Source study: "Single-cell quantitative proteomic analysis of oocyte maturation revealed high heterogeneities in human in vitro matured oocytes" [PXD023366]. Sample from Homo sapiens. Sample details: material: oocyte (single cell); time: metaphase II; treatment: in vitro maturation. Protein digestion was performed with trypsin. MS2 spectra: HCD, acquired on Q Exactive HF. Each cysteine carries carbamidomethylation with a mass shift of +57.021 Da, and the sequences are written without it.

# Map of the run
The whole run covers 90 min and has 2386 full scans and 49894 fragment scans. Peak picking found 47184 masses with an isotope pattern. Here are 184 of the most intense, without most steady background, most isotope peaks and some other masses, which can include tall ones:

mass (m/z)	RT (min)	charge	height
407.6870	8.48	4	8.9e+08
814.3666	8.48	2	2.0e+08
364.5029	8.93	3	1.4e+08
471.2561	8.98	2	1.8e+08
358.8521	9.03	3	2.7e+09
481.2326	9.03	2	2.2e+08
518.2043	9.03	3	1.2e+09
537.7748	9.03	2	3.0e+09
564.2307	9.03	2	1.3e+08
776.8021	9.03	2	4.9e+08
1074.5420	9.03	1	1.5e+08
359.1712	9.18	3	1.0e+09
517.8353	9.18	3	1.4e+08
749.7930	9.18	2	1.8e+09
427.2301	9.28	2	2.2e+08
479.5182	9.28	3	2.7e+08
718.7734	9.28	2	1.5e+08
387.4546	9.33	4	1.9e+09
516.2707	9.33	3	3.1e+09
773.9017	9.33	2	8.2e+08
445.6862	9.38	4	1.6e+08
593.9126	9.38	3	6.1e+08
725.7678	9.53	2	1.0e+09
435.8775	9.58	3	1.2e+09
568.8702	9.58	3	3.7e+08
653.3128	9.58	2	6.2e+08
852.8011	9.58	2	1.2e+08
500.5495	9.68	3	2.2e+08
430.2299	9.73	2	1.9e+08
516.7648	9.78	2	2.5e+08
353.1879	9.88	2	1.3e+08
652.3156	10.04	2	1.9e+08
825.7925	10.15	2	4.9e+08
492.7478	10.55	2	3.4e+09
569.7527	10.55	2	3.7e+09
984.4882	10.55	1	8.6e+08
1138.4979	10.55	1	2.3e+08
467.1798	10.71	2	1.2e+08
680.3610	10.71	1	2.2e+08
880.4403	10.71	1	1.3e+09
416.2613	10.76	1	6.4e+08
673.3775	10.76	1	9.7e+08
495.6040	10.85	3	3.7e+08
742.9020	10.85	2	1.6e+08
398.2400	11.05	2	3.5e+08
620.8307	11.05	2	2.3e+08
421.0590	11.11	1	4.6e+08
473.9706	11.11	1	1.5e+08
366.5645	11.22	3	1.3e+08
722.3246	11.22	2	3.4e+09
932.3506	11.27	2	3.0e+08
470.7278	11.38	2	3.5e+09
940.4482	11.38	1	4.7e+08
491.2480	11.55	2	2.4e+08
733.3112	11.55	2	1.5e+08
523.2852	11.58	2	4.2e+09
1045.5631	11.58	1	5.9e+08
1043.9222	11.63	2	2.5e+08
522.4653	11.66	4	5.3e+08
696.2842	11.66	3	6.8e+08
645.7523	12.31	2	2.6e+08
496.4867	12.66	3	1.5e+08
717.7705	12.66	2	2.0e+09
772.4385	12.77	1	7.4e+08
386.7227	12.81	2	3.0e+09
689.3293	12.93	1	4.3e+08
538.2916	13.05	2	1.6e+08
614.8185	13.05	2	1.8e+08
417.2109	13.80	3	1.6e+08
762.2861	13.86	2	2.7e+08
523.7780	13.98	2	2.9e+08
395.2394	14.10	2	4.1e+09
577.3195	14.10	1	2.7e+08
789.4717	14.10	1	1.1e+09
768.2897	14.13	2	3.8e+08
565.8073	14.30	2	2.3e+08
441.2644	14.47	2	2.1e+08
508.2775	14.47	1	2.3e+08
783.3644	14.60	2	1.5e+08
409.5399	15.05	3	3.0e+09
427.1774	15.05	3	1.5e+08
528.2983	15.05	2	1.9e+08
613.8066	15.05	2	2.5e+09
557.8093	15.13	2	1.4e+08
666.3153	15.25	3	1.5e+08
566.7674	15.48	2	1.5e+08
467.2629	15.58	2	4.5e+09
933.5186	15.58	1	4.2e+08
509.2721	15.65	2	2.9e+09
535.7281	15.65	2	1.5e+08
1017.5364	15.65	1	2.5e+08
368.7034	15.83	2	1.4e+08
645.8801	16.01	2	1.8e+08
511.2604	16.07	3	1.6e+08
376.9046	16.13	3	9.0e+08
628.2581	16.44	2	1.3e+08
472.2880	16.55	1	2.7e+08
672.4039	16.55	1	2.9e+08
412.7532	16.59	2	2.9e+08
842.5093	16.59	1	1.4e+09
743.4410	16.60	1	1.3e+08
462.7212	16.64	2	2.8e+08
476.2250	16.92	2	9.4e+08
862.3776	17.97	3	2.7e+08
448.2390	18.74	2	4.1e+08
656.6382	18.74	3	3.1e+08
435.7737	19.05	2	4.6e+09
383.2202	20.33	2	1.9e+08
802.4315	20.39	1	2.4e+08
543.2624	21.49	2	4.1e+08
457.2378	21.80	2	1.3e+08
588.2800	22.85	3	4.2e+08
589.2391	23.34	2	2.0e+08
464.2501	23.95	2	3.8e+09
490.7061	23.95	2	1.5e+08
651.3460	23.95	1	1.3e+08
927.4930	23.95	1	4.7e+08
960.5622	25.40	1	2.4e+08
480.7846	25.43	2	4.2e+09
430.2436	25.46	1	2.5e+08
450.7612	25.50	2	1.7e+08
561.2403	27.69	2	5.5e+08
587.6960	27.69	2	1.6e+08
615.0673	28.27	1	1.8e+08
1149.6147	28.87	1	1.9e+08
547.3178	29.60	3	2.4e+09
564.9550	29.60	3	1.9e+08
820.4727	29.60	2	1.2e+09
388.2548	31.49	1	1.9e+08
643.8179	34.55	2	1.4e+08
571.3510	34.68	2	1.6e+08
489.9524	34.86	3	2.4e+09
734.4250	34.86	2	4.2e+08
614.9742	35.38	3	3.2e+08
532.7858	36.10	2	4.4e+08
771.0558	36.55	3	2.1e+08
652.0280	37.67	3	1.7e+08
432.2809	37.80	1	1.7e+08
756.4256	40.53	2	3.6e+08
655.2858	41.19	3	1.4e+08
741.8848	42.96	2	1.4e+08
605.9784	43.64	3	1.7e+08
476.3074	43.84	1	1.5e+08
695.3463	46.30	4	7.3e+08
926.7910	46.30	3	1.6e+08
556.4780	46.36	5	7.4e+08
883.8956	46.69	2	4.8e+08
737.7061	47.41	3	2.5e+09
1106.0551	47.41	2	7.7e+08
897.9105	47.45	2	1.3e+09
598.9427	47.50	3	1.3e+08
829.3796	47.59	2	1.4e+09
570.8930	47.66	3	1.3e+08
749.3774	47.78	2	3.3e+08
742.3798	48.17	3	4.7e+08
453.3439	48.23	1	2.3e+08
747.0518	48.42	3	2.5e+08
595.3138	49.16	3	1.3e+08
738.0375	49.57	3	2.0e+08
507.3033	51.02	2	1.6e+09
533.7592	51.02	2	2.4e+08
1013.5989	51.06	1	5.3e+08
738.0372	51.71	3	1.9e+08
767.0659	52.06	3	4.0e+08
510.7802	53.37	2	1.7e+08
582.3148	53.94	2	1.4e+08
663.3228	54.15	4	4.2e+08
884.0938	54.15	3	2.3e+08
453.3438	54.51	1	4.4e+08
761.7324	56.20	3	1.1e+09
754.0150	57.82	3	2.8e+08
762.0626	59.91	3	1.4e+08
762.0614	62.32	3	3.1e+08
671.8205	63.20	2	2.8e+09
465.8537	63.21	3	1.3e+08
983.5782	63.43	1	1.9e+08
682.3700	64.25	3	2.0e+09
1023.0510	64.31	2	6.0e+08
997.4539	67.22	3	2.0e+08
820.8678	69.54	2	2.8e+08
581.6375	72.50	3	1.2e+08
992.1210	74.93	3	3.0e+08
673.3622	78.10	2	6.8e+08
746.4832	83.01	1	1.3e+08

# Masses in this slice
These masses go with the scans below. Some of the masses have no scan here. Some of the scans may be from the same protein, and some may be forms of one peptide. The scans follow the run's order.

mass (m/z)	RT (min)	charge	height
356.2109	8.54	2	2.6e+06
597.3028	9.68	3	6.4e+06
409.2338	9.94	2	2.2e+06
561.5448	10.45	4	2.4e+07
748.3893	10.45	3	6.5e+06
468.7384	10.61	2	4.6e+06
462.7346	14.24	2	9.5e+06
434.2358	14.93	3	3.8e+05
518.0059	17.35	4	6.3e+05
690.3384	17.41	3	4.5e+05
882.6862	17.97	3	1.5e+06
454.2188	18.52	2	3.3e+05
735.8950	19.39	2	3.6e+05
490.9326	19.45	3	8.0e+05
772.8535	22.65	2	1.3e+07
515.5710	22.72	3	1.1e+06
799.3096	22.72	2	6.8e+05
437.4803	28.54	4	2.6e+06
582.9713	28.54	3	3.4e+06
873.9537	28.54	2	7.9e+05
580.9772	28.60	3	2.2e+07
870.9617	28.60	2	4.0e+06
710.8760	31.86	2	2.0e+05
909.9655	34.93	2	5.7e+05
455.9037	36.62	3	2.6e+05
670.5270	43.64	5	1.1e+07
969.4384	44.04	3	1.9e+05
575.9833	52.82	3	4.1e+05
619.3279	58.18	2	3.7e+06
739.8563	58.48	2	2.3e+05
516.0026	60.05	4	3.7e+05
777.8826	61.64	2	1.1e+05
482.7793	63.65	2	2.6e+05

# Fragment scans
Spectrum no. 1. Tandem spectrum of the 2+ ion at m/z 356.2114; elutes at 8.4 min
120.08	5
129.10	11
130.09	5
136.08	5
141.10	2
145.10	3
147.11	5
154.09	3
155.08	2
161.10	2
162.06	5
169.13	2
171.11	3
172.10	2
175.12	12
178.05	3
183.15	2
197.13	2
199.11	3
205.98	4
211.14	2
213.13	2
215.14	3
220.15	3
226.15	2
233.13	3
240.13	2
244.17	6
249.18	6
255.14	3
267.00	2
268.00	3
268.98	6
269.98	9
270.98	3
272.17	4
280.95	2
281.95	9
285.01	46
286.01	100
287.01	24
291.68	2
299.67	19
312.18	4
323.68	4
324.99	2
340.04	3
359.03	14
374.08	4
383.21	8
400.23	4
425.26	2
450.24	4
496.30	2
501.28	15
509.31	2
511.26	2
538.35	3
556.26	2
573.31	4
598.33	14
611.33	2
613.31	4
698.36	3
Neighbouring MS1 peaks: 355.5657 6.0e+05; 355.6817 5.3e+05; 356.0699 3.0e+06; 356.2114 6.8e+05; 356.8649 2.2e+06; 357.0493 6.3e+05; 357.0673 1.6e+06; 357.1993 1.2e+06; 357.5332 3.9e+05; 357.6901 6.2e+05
What it could be:
#1 LPAASPR (highly likely)
Source protein: Protein FAM186B (FAM186B, Q8IYM0)
Annotation: {"175.12": "y1", "183.15": "a2", "211.14": "b2", "255.14": "y2-NH3", "272.17": "y2", "299.67": "y6^2", "501.28": "y5", "598.33": "y6"}

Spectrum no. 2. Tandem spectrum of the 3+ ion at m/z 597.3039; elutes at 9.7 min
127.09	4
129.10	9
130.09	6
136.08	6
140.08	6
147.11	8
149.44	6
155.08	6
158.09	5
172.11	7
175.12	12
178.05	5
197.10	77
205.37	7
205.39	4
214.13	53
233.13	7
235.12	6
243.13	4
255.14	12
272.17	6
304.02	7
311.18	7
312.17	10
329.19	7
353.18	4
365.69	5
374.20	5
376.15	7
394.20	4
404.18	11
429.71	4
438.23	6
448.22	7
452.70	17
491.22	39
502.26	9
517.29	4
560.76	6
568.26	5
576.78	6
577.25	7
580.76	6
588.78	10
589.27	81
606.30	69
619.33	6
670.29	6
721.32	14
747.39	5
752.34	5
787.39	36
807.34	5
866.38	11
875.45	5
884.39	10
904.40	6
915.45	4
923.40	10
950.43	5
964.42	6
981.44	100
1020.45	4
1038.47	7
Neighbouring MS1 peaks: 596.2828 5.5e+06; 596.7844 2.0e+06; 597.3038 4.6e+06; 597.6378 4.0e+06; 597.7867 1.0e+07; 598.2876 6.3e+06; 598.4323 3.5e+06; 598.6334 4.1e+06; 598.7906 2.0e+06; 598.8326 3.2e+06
What it could be:
#1 GPRPPNQQQPIEGTDR (almost certain)
Source protein: Y-box-binding protein 2 (YBX2, Q9Y2T7)
Annotation: {"127.09": "a2", "155.08": "b2", "158.09": "y1-NH3", "175.12": "y1", "311.18": "b3", "365.69": "b7-NH3^2", "374.20": "b7^2", "394.20": "y7^2", "429.71": "b8-NH3^2", "438.23": "b8^2", "448.22": "y4", "502.26": "b9^2", "577.25": "y5", "619.33": "b6", "747.39": "b7", "787.39": "y7", "875.45": "b8", "915.45": "y8"}

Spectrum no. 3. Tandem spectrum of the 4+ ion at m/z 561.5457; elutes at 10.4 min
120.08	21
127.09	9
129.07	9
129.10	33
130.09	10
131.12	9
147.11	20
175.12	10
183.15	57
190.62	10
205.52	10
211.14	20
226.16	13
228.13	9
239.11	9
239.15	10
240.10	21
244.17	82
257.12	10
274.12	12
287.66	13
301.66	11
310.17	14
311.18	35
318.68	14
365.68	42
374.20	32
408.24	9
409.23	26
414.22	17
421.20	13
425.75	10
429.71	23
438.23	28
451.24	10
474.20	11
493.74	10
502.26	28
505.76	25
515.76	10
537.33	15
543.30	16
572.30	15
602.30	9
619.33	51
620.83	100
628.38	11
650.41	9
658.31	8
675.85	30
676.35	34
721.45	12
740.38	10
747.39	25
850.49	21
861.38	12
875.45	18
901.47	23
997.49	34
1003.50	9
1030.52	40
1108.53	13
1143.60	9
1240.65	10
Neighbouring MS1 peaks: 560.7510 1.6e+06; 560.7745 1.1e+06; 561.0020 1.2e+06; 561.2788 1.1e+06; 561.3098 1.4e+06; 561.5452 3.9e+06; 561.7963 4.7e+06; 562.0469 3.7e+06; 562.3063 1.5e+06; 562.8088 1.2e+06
Compared with scan 2, the neutral mass is about 453.26 Da heavier. Recurring here: scan 2's b3, b6, b7, b7^2, b8, b8^2 and b9^2. Moved by the same mass, divided by the ion's charge: scan 2's y1 to 628.38 (y5 here), y4 to 901.47 (y8 here), y5 to 1030.52 (y9 here), y7 to 1240.65 (y11 here), y7^2 to 620.83 (y11^2 here).
What it could be:
#1 GPRPPNQQQPIEGTDRVEPK (almost certain)
Source protein: Y-box-binding protein 2 (YBX2, Q9Y2T7)
Annotation: {"127.09": "a2", "129.10": "y1-H2O", "130.09": "y1-NH3", "147.11": "y1", "183.15": "int. PI-CO", "211.14": "int. PI", "226.16": "y2-H2O", "244.17": "y2", "257.12": "int. QQ", "301.66": "b6-NH3^2", "310.17": "b6^2", "311.18": "b3", "365.68": "b7-NH3^2", "374.20": "b7^2", "408.24": "b4", "414.22": "y11^3", "429.71": "b8-NH3^2", "438.23": "b8^2", "451.24": "y8^2", "493.74": "b9-NH3^2", "502.26": "b9^2", "515.76": "y9^2", "572.30": "y10^2", "602.30": "b6-NH3", "619.33": "b6", "620.83": "y11^2", "628.38": "y5", "675.85": "y12-H2O^2", "676.35": "y12-NH3^2", "740.38": "y13-NH3^2", "747.39": "b7", "875.45": "b8", "901.47": "y8", "1003.50": "b9", "1030.52": "y9", "1143.60": "y10", "1240.65": "y11"}

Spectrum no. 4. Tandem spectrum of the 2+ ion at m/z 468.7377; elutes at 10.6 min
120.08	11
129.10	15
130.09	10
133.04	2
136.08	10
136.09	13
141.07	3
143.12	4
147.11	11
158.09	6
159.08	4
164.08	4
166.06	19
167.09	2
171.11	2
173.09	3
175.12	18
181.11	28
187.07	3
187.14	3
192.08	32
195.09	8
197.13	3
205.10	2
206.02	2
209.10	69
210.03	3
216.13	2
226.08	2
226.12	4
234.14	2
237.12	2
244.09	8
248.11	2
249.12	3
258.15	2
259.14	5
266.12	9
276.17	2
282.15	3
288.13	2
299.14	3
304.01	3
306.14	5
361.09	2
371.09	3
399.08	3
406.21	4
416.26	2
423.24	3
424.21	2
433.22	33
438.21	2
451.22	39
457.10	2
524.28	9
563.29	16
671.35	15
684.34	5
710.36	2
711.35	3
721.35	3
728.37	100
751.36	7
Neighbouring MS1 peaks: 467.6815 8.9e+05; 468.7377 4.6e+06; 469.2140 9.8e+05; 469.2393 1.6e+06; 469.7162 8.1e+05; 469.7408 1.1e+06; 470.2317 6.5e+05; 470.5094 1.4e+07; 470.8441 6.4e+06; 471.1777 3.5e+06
What it could be:
#1 AHGFTFTR (almost certain)
Source protein: Pyruvate dehydrogenase E1 component subunit alpha, somatic form, mitochondrial (PDHA1, P08559)
Annotation: {"120.08": "imm. F", "158.09": "y1-NH3", "167.09": "int. HG-CO", "175.12": "y1", "181.11": "a2", "195.09": "int. HG", "205.10": "int. GF", "209.10": "b2", "248.11": "b3-H2O", "249.12": "int. FT", "259.14": "y2-NH3", "266.12": "b3", "276.17": "y2", "288.13": "int. GFT-H2O", "306.14": "int. GFT", "406.21": "y3-NH3", "423.24": "y3", "424.21": "y7-H2O^2", "433.22": "y7^2", "524.28": "y4", "671.35": "y5", "710.36": "y6-H2O", "711.35": "y6-NH3", "728.37": "y6"}

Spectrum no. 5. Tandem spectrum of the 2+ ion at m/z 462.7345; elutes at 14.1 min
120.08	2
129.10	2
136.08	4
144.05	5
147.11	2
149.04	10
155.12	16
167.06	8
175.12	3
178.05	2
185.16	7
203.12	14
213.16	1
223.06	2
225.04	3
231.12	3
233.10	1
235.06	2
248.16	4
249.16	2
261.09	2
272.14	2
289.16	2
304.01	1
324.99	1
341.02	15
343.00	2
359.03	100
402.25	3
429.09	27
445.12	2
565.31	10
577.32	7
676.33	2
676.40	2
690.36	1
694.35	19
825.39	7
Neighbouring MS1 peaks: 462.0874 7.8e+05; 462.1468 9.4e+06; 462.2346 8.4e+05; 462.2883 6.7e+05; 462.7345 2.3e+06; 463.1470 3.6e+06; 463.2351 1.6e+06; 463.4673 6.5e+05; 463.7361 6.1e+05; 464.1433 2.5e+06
What it could be:
#1 VMEYINR (almost certain)
Source protein: Clathrin heavy chain 1 (CLTC, Q00610)
Annotation: {"136.08": "imm. Y", "175.12": "y1", "203.12": "a2", "231.12": "b2", "272.14": "y2-NH3", "289.16": "y2", "402.25": "y3", "565.31": "y4", "694.35": "y5", "825.39": "y6"}

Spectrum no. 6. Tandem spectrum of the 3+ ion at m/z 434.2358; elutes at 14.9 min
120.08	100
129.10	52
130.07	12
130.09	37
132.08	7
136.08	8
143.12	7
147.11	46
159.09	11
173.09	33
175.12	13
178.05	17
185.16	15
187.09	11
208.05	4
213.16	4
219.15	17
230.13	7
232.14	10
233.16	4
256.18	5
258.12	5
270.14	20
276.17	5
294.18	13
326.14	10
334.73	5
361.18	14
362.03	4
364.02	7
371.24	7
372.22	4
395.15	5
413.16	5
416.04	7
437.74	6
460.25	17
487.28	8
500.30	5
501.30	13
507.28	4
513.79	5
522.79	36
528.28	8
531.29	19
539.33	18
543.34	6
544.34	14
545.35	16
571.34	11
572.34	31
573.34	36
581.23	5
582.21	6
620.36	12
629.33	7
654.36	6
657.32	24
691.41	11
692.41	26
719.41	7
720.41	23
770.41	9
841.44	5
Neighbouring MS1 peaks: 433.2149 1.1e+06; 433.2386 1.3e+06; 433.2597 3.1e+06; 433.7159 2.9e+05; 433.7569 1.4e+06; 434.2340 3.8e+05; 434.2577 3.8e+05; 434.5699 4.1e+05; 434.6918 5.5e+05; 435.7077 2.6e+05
What it could be:
#1 RLEEELAVEGR (highly likely)
Source protein: Centrosome-associated protein CEP250 (CEP250, Q9BV73)
Annotation: {"175.12": "y1", "232.14": "y2", "361.18": "y3", "371.24": "a3", "460.25": "y4", "528.28": "b4", "531.29": "y5", "629.33": "a5", "657.32": "b5", "770.41": "b6", "841.44": "b7"}

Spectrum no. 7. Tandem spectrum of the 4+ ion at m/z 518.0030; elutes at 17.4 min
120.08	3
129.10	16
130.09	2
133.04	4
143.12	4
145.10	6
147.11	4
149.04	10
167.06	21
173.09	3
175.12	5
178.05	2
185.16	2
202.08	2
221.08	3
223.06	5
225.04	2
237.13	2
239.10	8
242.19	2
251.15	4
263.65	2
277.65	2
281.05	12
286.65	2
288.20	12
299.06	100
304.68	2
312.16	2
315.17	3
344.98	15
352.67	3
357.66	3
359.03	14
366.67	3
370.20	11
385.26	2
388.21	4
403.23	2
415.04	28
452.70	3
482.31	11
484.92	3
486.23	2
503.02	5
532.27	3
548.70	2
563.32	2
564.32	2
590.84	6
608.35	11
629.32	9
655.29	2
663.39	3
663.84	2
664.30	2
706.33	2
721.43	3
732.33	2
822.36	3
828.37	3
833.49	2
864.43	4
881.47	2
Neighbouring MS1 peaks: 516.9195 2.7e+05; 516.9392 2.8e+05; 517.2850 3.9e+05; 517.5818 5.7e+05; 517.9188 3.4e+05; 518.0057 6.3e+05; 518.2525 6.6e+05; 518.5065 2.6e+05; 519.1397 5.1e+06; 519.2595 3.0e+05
What it could be:
#1 TAIKPETSDHCSLPEDLR (highly likely)
Source protein: Lysine-specific histone demethylase 2 (KDM1B, Q8NB78)
Annotation: {"133.04": "imm. C(cam)", "145.10": "a2", "173.09": "b2", "175.12": "y1", "288.20": "y2", "315.17": "y5^2", "403.23": "y3", "486.23": "y8-H2O^2", "532.27": "y4", "629.32": "y5", "655.29": "b12-H2O^2", "664.30": "b12^2", "828.37": "y14^2"}

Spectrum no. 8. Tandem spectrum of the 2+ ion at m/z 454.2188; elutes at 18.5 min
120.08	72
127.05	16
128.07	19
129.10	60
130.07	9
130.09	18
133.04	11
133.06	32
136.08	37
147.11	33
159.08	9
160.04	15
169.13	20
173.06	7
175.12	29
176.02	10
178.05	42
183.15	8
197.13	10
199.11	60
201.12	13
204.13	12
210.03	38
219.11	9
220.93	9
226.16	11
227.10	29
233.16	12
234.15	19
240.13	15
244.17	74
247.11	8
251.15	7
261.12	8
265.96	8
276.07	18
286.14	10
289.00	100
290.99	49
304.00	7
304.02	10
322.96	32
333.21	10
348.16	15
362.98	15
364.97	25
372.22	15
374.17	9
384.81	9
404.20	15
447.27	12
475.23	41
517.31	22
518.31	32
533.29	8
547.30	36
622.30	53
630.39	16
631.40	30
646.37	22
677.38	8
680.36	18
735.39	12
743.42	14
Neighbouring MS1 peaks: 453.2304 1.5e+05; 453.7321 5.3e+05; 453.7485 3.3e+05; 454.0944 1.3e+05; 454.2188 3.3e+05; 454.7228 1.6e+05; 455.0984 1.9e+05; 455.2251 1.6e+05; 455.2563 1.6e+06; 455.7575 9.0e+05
What it could be:
#1 GDLFACPK (highly likely)
Source protein: ADP-ribose glycohydrolase OARD1 (OARD1, Q9Y530)
Annotation: {"120.08": "imm. F", "129.10": "y1-H2O", "130.09": "y1-NH3", "133.04": "imm. C(cam)", "147.11": "y1", "173.06": "b2", "226.16": "y2-H2O", "244.17": "y2", "286.14": "b3", "404.20": "y3", "475.23": "y4", "622.30": "y5", "735.39": "y6"}

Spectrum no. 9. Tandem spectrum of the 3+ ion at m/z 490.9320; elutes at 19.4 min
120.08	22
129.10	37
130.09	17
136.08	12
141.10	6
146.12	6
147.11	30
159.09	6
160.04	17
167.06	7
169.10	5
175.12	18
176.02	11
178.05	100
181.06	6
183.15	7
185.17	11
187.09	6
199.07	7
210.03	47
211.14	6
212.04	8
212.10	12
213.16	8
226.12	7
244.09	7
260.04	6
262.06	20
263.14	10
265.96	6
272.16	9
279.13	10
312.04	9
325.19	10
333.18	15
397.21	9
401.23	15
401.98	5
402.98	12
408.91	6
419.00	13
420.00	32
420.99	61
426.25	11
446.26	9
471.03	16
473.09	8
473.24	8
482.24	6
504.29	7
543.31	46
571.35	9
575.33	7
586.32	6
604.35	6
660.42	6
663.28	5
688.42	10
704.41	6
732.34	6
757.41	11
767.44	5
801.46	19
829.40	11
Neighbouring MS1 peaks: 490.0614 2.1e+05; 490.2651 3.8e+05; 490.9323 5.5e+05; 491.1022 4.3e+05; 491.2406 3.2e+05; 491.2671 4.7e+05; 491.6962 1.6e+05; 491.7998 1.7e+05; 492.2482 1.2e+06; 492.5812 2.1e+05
What it could be:
#1 DKTQLQDVPLGEK (almost certain)
Source protein: Lysine-specific histone demethylase 2 (KDM1B, Q8NB78)
Annotation: {"129.10": "y1-H2O", "130.09": "y1-NH3", "147.11": "y1", "226.12": "b2-H2O", "272.16": "y5^2", "333.18": "y3", "446.26": "y4", "473.24": "b4", "543.31": "y5", "586.32": "b5", "757.41": "y7", "829.40": "b7"}

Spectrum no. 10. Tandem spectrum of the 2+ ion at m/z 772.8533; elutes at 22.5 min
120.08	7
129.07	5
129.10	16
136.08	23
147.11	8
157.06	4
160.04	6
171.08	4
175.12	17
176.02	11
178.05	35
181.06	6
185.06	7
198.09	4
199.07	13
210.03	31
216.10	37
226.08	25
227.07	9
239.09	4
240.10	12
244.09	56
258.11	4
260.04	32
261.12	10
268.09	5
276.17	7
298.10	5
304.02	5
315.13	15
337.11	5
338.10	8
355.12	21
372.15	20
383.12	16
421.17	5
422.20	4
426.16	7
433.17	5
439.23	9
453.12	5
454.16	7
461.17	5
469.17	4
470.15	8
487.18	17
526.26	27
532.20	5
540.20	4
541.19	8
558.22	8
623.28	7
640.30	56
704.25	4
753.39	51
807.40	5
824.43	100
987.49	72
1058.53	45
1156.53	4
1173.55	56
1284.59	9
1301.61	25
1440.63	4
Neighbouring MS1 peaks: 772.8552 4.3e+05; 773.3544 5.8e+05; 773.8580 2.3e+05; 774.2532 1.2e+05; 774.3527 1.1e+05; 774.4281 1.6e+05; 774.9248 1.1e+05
What it could be:
#1 NEQDAYAINSYTR (almost certain)
Source protein: Acetyl-CoA acetyltransferase, mitochondrial (ACAT1, P24752)
Annotation: {"136.08": "imm. Y", "175.12": "y1", "216.10": "a2", "226.08": "b2-H2O", "227.07": "b2-NH3", "240.10": "int. EQ-H2O", "244.09": "b2", "258.11": "int. EQ", "276.17": "y2", "315.13": "int. QDA", "355.12": "b3-NH3", "372.15": "b3", "421.17": "int. DAYA", "422.20": "y3-NH3", "439.23": "y3", "469.17": "b4-H2O", "470.15": "b4-NH3", "487.18": "b4", "526.26": "y4", "540.20": "b5-H2O", "541.19": "b5-NH3", "558.22": "b5", "623.28": "y5-NH3", "640.30": "y5", "704.25": "b6-NH3", "753.39": "y6", "807.40": "y7-NH3", "824.43": "y7", "987.49": "y8", "1058.53": "y9", "1156.53": "y10-NH3", "1173.55": "y10", "1284.59": "y11-NH3", "1301.61": "y11"}

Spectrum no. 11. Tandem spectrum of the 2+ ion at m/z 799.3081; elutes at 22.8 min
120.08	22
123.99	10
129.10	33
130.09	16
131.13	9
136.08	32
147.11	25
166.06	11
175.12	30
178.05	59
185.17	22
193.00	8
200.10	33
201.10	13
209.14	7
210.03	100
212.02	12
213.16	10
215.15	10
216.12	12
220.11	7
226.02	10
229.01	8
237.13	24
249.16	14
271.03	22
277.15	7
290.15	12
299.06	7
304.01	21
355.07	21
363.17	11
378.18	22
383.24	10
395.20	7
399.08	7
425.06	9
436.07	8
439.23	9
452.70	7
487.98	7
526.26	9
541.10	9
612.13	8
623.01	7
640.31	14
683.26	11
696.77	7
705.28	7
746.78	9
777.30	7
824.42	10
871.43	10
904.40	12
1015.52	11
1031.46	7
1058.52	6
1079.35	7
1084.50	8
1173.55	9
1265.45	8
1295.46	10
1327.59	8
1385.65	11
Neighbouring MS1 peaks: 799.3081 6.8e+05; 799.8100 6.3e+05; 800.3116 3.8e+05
What it could be:
#1 NEQDAYAINSYTR with an iron(III) ion in place of three protons (+52.911 Da); the site is not settled (about even)
Source protein: Acetyl-CoA acetyltransferase, mitochondrial (ACAT1, P24752), if the peptide is right
Annotation: {"136.08": "imm. Y", "175.12": "y1", "425.06": "b3", "439.23": "y3", "526.26": "y4", "640.31": "y5", "824.42": "y7", "1058.52": "y9", "1173.55": "y10"}

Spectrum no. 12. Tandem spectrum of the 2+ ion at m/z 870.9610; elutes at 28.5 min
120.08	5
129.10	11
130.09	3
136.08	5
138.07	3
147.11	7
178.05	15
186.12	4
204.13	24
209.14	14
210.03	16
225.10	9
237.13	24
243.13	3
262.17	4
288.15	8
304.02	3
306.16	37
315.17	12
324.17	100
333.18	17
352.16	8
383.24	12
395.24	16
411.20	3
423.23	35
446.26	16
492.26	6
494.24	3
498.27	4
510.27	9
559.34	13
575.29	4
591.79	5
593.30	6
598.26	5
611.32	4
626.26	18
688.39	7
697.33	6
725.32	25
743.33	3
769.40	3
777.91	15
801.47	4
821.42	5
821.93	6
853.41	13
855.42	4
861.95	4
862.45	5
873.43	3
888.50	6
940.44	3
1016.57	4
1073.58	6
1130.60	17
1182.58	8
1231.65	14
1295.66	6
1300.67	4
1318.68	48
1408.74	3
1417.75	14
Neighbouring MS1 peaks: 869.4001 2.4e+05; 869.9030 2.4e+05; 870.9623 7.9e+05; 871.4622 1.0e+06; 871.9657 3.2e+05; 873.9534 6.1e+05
What it could be:
#1 VSHVSTGGGASLELLEGK (almost certain)
Source protein: Phosphoglycerate kinase 1 (PGK1, P00558) (or a close relative)
Annotation: {"129.10": "y1-H2O", "130.09": "y1-NH3", "147.11": "y1", "186.12": "y2-H2O", "204.13": "y2", "209.14": "int. HV-CO", "225.10": "int. SH", "237.13": "int. HV", "243.13": "int. LE", "306.16": "b3-H2O", "315.17": "y3-H2O", "324.17": "b3", "333.18": "y3", "395.24": "a4", "411.20": "int. SHVS", "423.23": "b4", "446.26": "y4", "492.26": "b5-H2O", "510.27": "b5", "559.34": "y5", "591.79": "b13^2", "593.30": "b6-H2O", "611.32": "b6", "688.39": "y6", "769.40": "b16^2", "777.91": "y16^2", "801.47": "y7", "821.42": "y17^2", "821.93": "y17^2 iso1", "853.41": "b10", "861.95": "precursor-H2O^2", "862.45": "precursor-NH3^2", "888.50": "y8", "940.44": "b11", "1016.57": "y10", "1073.58": "y11", "1130.60": "y12", "1182.58": "b13", "1231.65": "y13", "1295.66": "b14", "1300.67": "y14-H2O", "1318.68": "y14", "1408.74": "b15", "1417.75": "y15"}

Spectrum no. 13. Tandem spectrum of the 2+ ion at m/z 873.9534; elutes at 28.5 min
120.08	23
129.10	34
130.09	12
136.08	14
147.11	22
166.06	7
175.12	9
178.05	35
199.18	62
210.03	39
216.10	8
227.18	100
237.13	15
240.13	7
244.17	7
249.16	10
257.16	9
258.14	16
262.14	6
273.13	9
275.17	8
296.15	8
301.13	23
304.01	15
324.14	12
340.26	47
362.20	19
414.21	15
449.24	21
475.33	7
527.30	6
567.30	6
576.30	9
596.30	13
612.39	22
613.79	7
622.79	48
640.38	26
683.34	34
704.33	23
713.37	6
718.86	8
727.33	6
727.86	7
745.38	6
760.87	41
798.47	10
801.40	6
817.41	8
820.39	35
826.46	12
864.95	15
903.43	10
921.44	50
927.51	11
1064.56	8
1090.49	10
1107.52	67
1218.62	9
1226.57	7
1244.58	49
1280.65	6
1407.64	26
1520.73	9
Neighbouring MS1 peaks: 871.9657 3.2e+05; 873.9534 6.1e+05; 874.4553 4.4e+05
What it could be:
#1 LILYHWTHSFSSQK (almost certain)
Source protein: Ganglioside-induced differentiation-associated protein 1 (GDAP1, Q8TB36)
Annotation: {"120.08": "imm. F", "129.10": "y1-H2O", "130.09": "y1-NH3", "136.08": "imm. Y", "147.11": "y1", "199.18": "a2", "216.10": "int. SQ", "227.18": "b2", "257.16": "y2-H2O", "258.14": "y2-NH3", "273.13": "int. YH-CO", "275.17": "y2", "296.15": "int. HW-CO", "301.13": "int. YH", "324.14": "int. HW", "340.26": "b3", "362.20": "y3", "414.21": "int. LYH", "449.24": "y4", "527.30": "int. ILYH", "567.30": "b9-H2O^2", "576.30": "b9^2", "596.30": "y5", "612.39": "a5", "613.79": "y10-H2O^2", "622.79": "y10^2", "640.38": "b5", "683.34": "y6", "704.33": "y11^2", "727.86": "b12-H2O^2", "760.87": "y12^2", "798.47": "a6", "817.41": "y13^2", "820.39": "y7", "826.46": "b6", "864.95": "precursor-H2O^2", "903.43": "y8-H2O", "921.44": "y8", "927.51": "b7", "1064.56": "b8", "1090.49": "y9-NH3", "1107.52": "y9", "1226.57": "y10-H2O", "1244.58": "y10", "1280.65": "b10-H2O", "1407.64": "y11", "1520.73": "y12"}

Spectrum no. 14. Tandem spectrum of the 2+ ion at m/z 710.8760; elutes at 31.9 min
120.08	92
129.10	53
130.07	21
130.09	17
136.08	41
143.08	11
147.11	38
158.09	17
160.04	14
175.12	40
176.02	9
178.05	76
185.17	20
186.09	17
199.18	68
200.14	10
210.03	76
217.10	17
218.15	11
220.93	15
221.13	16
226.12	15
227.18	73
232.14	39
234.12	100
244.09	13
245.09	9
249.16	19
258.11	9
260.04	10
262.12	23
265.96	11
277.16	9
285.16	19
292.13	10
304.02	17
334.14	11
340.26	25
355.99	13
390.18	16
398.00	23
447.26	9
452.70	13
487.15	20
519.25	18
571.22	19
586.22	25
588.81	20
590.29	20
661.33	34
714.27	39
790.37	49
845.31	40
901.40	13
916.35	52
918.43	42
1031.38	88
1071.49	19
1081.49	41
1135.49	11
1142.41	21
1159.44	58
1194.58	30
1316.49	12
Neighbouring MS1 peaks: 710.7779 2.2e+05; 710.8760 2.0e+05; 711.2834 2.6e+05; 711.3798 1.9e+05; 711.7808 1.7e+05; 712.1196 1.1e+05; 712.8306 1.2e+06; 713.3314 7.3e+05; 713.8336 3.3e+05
What it could be:
#1 LILYQEAAATN[Deamidated]GR (almost certain)
Source protein: Nucleoporin NDC1 (NDC1, Q9BTX1)
Annotation: {"136.08": "imm. Y", "158.09": "y1-NH3", "175.12": "y1", "199.18": "a2", "227.18": "b2", "232.14": "y2", "340.26": "b3", "519.25": "y5", "590.29": "y6", "661.33": "y7", "790.37": "y8", "901.40": "y9-NH3", "918.43": "y9", "1081.49": "y10", "1194.58": "y11"}

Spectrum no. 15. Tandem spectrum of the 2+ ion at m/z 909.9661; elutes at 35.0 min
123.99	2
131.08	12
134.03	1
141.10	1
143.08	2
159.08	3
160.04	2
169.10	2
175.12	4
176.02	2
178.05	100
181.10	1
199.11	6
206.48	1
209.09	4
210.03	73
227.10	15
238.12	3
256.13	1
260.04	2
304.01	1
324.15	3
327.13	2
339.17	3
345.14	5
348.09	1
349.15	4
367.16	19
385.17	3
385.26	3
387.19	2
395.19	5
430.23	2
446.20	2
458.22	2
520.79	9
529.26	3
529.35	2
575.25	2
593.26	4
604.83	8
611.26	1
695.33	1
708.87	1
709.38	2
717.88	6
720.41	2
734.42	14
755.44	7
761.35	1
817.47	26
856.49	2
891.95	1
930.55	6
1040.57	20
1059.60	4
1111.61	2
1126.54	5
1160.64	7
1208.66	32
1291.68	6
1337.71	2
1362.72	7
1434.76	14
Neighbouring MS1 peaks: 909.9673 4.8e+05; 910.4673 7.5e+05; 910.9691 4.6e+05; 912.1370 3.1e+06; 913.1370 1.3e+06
What it could be:
#1 EPGTPEPAPSTPEAAVLR (almost certain)
Source protein: Bcl-2-like protein 10 (BCL2L10, Q9HD36)
Annotation: {"175.12": "y1", "199.11": "a2", "209.09": "b2-H2O", "227.10": "b2", "256.13": "a3", "324.15": "int. PEP", "367.16": "b4-H2O", "385.17": "b4", "395.19": "int. PEPA", "520.79": "y10^2", "529.35": "y5", "593.26": "b6-H2O", "604.83": "y12^2", "611.26": "b6", "708.87": "y14-H2O^2", "709.38": "y14-NH3^2", "717.88": "y14^2", "755.44": "y7", "761.35": "b8-H2O", "856.49": "y8", "1040.57": "y10", "1111.61": "y11", "1208.66": "y12", "1337.71": "y13", "1434.76": "y14"}

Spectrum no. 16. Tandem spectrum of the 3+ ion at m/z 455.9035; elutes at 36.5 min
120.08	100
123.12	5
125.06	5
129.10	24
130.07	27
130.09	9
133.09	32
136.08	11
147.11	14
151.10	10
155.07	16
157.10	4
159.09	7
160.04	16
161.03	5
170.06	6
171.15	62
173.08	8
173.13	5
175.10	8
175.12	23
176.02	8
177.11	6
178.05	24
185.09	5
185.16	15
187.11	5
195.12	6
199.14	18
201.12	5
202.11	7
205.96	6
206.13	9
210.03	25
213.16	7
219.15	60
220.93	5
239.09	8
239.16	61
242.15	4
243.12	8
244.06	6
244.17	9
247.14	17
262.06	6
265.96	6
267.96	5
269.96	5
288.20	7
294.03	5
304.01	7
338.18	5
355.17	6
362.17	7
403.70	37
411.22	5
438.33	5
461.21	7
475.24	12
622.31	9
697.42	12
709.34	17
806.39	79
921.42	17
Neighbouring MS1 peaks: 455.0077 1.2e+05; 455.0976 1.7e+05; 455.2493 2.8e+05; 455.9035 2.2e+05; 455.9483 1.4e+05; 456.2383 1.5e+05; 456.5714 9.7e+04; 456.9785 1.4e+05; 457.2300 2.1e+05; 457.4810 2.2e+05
What it could be:
#1 VVFVDPSFHYR (almost certain)
Source protein: Zinc finger SWIM domain-containing protein 3 (ZSWIM3, Q96MP5)
Annotation: {"120.08": "imm. F", "136.08": "imm. Y", "157.10": "int. PS-CO", "171.15": "a2", "175.12": "y1", "185.09": "int. PS", "199.14": "b2", "219.15": "int. VF-CO", "247.14": "int. VF", "338.18": "y2", "355.17": "y5^2", "362.17": "int. FVD", "403.70": "y6^2", "461.21": "y7^2", "475.24": "y3", "622.31": "y4", "709.34": "y5", "806.39": "y6", "921.42": "y7"}

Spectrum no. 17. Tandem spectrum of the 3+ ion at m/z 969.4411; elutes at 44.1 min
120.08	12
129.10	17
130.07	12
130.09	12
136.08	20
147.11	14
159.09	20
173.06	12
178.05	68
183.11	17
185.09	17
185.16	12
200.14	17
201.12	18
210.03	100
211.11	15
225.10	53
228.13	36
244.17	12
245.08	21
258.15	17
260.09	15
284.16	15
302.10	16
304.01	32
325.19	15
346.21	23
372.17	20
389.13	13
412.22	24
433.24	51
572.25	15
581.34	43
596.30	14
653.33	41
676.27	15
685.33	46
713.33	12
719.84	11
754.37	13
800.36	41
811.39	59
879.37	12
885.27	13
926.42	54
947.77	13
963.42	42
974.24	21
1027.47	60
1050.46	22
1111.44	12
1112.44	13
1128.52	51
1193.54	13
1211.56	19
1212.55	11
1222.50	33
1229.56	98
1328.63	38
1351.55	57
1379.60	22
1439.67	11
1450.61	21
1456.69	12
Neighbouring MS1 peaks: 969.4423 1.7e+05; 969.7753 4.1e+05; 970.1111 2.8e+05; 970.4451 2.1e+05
What it could be:
#1 SPVQCIDYSGDEVQVTTTDGTGYSAQK (almost certain)
Source protein: Lysine-specific histone demethylase 2 (KDM1B, Q8NB78)
Annotation: {"129.10": "y1-H2O", "130.09": "y1-NH3", "136.08": "imm. Y", "147.11": "y1", "173.06": "int. GD", "183.11": "int. VT-H2O", "185.09": "b2", "200.14": "int. VQ-CO", "201.12": "int. VT", "228.13": "int. VQ", "245.08": "int. DE", "258.15": "y2-NH3", "260.09": "int. SGD", "284.16": "b3", "302.10": "int. GDE", "325.19": "int. PVQ", "346.21": "y3", "389.13": "int. SGDE", "412.22": "b4", "433.24": "y4", "572.25": "b5", "596.30": "y5", "653.33": "y6", "685.33": "b6", "713.33": "int. PVQCID", "719.84": "y14-H2O^2", "754.37": "y7", "800.36": "b7", "811.39": "y8", "926.42": "y9", "963.42": "b8", "1027.47": "y10", "1050.46": "b9", "1128.52": "y11", "1211.56": "y12-H2O", "1212.55": "y12-NH3", "1222.50": "b11", "1229.56": "y12", "1328.63": "y13", "1351.55": "b12", "1439.67": "y14-NH3", "1450.61": "b13", "1456.69": "y14"}

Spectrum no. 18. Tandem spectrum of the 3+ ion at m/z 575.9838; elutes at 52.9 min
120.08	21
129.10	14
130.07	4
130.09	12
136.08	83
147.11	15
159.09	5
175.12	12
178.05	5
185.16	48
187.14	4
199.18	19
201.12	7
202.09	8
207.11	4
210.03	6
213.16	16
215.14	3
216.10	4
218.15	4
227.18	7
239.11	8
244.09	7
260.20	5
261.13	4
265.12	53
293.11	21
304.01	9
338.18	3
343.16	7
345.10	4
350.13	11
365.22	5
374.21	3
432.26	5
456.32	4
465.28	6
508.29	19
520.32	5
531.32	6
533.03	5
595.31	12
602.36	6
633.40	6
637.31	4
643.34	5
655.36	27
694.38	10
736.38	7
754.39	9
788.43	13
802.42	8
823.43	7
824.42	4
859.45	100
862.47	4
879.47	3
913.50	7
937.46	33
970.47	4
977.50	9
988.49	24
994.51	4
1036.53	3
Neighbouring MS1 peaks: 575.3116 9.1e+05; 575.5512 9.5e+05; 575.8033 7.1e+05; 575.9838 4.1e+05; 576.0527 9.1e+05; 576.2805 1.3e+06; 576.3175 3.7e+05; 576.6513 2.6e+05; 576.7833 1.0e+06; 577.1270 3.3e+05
What it could be:
#1 HSVLMSVIAGEAVASVR (highly likely)
Source protein: Lysine-specific histone demethylase 2 (KDM1B, Q8NB78)
Annotation: {"175.12": "y1", "432.26": "y4", "531.32": "y5", "602.36": "y6", "637.31": "b6-H2O", "736.38": "b7-H2O", "754.39": "b7", "788.43": "y8"}
Looks chimeric with: YEGFFGLYR, 2+, precursor 576.28. Ions: b2 293.11, y2 338.18, b3 350.13, y4 508.29, y5 655.36, y6 802.42, y7 859.45, y8 988.49

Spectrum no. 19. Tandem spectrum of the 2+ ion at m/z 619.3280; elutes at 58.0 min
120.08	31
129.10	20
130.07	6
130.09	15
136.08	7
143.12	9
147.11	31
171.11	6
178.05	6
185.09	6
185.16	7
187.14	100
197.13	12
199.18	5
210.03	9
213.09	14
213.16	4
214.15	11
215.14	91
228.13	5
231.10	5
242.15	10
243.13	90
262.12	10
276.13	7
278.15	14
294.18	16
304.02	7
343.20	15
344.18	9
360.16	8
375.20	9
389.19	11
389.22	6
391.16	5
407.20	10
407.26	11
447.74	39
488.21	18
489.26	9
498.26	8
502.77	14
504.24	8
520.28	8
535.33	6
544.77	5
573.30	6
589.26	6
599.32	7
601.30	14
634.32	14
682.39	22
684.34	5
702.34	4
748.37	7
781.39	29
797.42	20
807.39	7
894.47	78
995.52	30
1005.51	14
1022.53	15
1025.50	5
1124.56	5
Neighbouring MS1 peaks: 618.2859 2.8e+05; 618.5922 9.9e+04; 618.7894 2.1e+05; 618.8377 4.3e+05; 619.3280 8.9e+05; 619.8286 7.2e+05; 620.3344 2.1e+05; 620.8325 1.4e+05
What it could be: no confident match

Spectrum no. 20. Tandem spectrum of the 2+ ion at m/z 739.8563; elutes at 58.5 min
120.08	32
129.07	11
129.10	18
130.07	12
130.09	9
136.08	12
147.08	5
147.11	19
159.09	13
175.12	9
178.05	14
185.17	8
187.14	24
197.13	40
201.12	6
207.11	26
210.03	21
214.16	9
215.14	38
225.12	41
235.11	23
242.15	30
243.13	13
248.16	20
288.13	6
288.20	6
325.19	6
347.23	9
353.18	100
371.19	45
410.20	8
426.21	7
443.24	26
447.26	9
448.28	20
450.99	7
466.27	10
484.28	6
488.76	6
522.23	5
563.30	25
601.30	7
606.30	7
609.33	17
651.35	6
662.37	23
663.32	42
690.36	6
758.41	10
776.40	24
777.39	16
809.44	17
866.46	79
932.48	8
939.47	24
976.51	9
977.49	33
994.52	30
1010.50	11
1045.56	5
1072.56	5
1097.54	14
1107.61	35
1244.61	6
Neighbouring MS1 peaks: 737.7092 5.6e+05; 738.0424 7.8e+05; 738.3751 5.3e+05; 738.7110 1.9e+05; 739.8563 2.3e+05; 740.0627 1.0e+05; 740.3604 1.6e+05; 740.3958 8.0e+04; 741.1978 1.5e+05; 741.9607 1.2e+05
What it could be:
#1 SFFSAYLGYPGNR (almost certain)
Source protein: Bcl-2-like protein 10 (BCL2L10, Q9HD36)
Annotation: {"120.08": "imm. F", "136.08": "imm. Y", "175.12": "y1", "207.11": "a2", "235.11": "b2", "426.21": "y4-NH3", "443.24": "y4", "522.23": "b5-H2O", "606.30": "y5", "663.32": "y6", "776.40": "y7", "939.47": "y8", "1010.50": "y9", "1097.54": "y10", "1244.61": "y11"}

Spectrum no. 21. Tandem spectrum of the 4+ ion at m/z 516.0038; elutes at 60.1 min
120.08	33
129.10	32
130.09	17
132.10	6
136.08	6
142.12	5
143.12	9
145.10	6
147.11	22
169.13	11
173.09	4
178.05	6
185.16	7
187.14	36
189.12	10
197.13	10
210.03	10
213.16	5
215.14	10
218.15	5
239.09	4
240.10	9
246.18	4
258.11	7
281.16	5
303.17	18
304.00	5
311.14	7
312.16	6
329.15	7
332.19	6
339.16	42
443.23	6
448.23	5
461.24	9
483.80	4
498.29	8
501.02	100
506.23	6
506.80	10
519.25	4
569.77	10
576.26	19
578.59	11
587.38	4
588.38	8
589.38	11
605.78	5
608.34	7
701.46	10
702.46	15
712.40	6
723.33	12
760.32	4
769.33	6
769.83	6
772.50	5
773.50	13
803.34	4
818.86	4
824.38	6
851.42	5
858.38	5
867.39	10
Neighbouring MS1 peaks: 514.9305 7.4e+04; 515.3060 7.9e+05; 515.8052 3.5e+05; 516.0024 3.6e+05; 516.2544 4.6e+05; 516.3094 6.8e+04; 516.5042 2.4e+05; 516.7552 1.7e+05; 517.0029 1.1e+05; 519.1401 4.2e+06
What it could be:
#1 ITLPVDFVTADKFDENAK + a calcium ion in place of two protons (+37.947 Da) (site open) (highly likely)
Source protein: Phosphoglycerate kinase 1 (PGK1, P00558)
Annotation: {"120.08": "imm. F", "129.10": "y1-H2O", "130.09": "y1-NH3", "147.11": "y1", "187.14": "a2", "197.13": "b2-H2O", "215.14": "b2", "218.15": "y2", "332.19": "y3", "443.23": "y4-H2O", "461.24": "y4", "506.23": "int. DKFD", "519.25": "y9^2", "569.77": "y10^2", "576.26": "y5", "578.59": "y15^3", "723.33": "y6", "760.32": "y13-H2O^2", "769.33": "y13^2", "769.83": "y13^2 iso1", "818.86": "y14^2", "824.38": "b7", "851.42": "y7", "858.38": "y15-H2O^2", "867.39": "y15^2"}

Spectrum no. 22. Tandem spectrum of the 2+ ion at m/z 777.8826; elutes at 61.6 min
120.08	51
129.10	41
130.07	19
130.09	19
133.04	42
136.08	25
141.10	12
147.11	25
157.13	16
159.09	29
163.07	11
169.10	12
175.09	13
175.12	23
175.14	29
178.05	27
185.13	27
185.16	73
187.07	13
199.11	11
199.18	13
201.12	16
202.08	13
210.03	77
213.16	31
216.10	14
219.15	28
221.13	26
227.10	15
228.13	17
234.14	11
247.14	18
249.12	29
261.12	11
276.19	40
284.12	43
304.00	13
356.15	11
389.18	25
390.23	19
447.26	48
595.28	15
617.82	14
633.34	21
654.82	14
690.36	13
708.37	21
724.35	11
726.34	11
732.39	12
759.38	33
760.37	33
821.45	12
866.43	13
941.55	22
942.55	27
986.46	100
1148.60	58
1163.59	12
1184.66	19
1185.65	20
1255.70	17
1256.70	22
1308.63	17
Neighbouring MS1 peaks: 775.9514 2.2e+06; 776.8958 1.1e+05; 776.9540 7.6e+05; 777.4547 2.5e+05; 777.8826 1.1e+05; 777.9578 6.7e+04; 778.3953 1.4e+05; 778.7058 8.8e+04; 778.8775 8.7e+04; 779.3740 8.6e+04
What it could be:
#1 FVCPTEIIAFSDR (almost certain)
Source protein: Peroxiredoxin-1 (PRDX1, Q06830)
Annotation: {"120.08": "imm. F", "133.04": "imm. C(cam)", "175.12": "y1", "219.15": "a2", "247.14": "b2", "595.28": "y5", "654.82": "y11^2", "690.36": "y6-H2O", "708.37": "y6", "821.45": "y7", "1148.60": "y10", "1308.63": "y11"}

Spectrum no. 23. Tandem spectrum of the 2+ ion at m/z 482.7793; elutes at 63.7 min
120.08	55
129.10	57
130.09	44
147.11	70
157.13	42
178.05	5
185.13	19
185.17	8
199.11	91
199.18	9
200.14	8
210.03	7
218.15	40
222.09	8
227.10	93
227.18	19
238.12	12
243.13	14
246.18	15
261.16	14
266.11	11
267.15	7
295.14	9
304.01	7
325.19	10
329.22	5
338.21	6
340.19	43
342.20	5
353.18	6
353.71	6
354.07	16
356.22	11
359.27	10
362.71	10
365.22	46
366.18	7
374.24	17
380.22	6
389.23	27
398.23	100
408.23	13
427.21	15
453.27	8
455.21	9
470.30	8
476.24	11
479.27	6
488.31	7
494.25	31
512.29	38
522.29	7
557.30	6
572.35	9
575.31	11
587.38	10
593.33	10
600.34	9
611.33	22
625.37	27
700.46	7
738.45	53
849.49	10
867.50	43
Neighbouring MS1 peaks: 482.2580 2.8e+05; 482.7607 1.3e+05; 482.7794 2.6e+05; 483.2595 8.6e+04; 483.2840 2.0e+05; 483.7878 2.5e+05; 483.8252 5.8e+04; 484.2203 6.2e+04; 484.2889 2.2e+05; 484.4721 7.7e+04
What it could be:
#1 [Acetyl]-SIPLHSLR (less likely)
Source protein: Retrotransposon Gag-like protein 9 (RTL9, Q8NET4), if the peptide is right
Annotation: {"243.13": "b2", "340.19": "b3", "453.27": "b4", "512.29": "y4", "625.37": "y5"}

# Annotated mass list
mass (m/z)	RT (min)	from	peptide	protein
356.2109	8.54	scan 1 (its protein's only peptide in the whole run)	LPAASPR	FAM186B (rests on one peptide)
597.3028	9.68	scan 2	GPRPPNQQQPIEGTDR	YBX2
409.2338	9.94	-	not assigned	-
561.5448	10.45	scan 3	GPRPPNQQQPIEGTDRVEPK	YBX2
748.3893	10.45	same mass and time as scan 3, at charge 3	GPRPPNQQQPIEGTDRVEPK	YBX2
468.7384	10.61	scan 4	AHGFTFTR	PDHA1
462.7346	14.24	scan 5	VMEYINR	CLTC
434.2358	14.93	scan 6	RLEEELAVEGR	CEP250
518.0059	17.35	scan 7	TAIKPETSDHCSLPEDLR	KDM1B
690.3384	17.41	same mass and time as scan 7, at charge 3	TAIKPETSDHCSLPEDLR	KDM1B
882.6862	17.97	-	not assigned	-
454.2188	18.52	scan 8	GDLFACPK	OARD1
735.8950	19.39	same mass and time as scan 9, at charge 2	DKTQLQDVPLGEK	KDM1B
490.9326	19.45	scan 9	DKTQLQDVPLGEK	KDM1B
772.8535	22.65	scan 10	NEQDAYAINSYTR	ACAT1
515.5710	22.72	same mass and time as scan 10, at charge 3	NEQDAYAINSYTR	ACAT1
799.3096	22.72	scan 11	NEQDAYAINSYTR + an iron(III) ion in place of three protons (+52.911 Da) (site open) (only a guess)	ACAT1, if the peptide is right
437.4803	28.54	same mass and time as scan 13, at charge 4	LILYHWTHSFSSQK	GDAP1
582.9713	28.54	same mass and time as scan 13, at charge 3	LILYHWTHSFSSQK	GDAP1
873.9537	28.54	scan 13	LILYHWTHSFSSQK	GDAP1
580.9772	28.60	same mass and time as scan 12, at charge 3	VSHVSTGGGASLELLEGK	PGK1 (or a close relative)
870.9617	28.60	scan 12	VSHVSTGGGASLELLEGK	PGK1 (or a close relative)
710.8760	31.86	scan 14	LILYQEAAATN[Deamidated]GR	NDC1
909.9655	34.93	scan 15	EPGTPEPAPSTPEAAVLR	BCL2L10
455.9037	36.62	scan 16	VVFVDPSFHYR	ZSWIM3
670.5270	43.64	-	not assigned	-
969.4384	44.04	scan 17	SPVQCIDYSGDEVQVTTTDGTGYSAQK	KDM1B
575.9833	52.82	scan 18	HSVLMSVIAGEAVASVR	KDM1B
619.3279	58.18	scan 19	not assigned	-
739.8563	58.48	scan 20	SFFSAYLGYPGNR	BCL2L10
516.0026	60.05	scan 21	ITLPVDFVTADKFDENAK and a calcium ion in place of two protons (+37.947 Da), position not fixed by the fragments	PGK1
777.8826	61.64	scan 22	FVCPTEIIAFSDR	PRDX1
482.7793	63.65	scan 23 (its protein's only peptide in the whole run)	[Acetyl]-SIPLHSLR (only a guess)	RTL9, if the peptide is right (rests on one peptide)

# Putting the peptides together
- Scans 2 and 3: 2 peptides of Y-box-binding protein 2 (YBX2, Q9Y2T7). These scans cover residues 237-256 of its 364 residues.
- Scans 7, 9, 17 and 18: 4 peptides of Lysine-specific histone demethylase 2 (KDM1B, Q8NB78). These scans cover residues 175-192, 500-512, 596-622 and 706-722 of its 822 residues.
- Scans 12 and 21: 2 peptides of Phosphoglycerate kinase 1 (PGK1, P00558). These scans cover residues 280-297 and 389-406 of its 417 residues. 1 of the peptides could also come from a close relative.
- Scans 15 and 20: 2 peptides of Bcl-2-like protein 10 (BCL2L10, Q9HD36). These scans cover residues 33-50 and 62-74 of its 204 residues.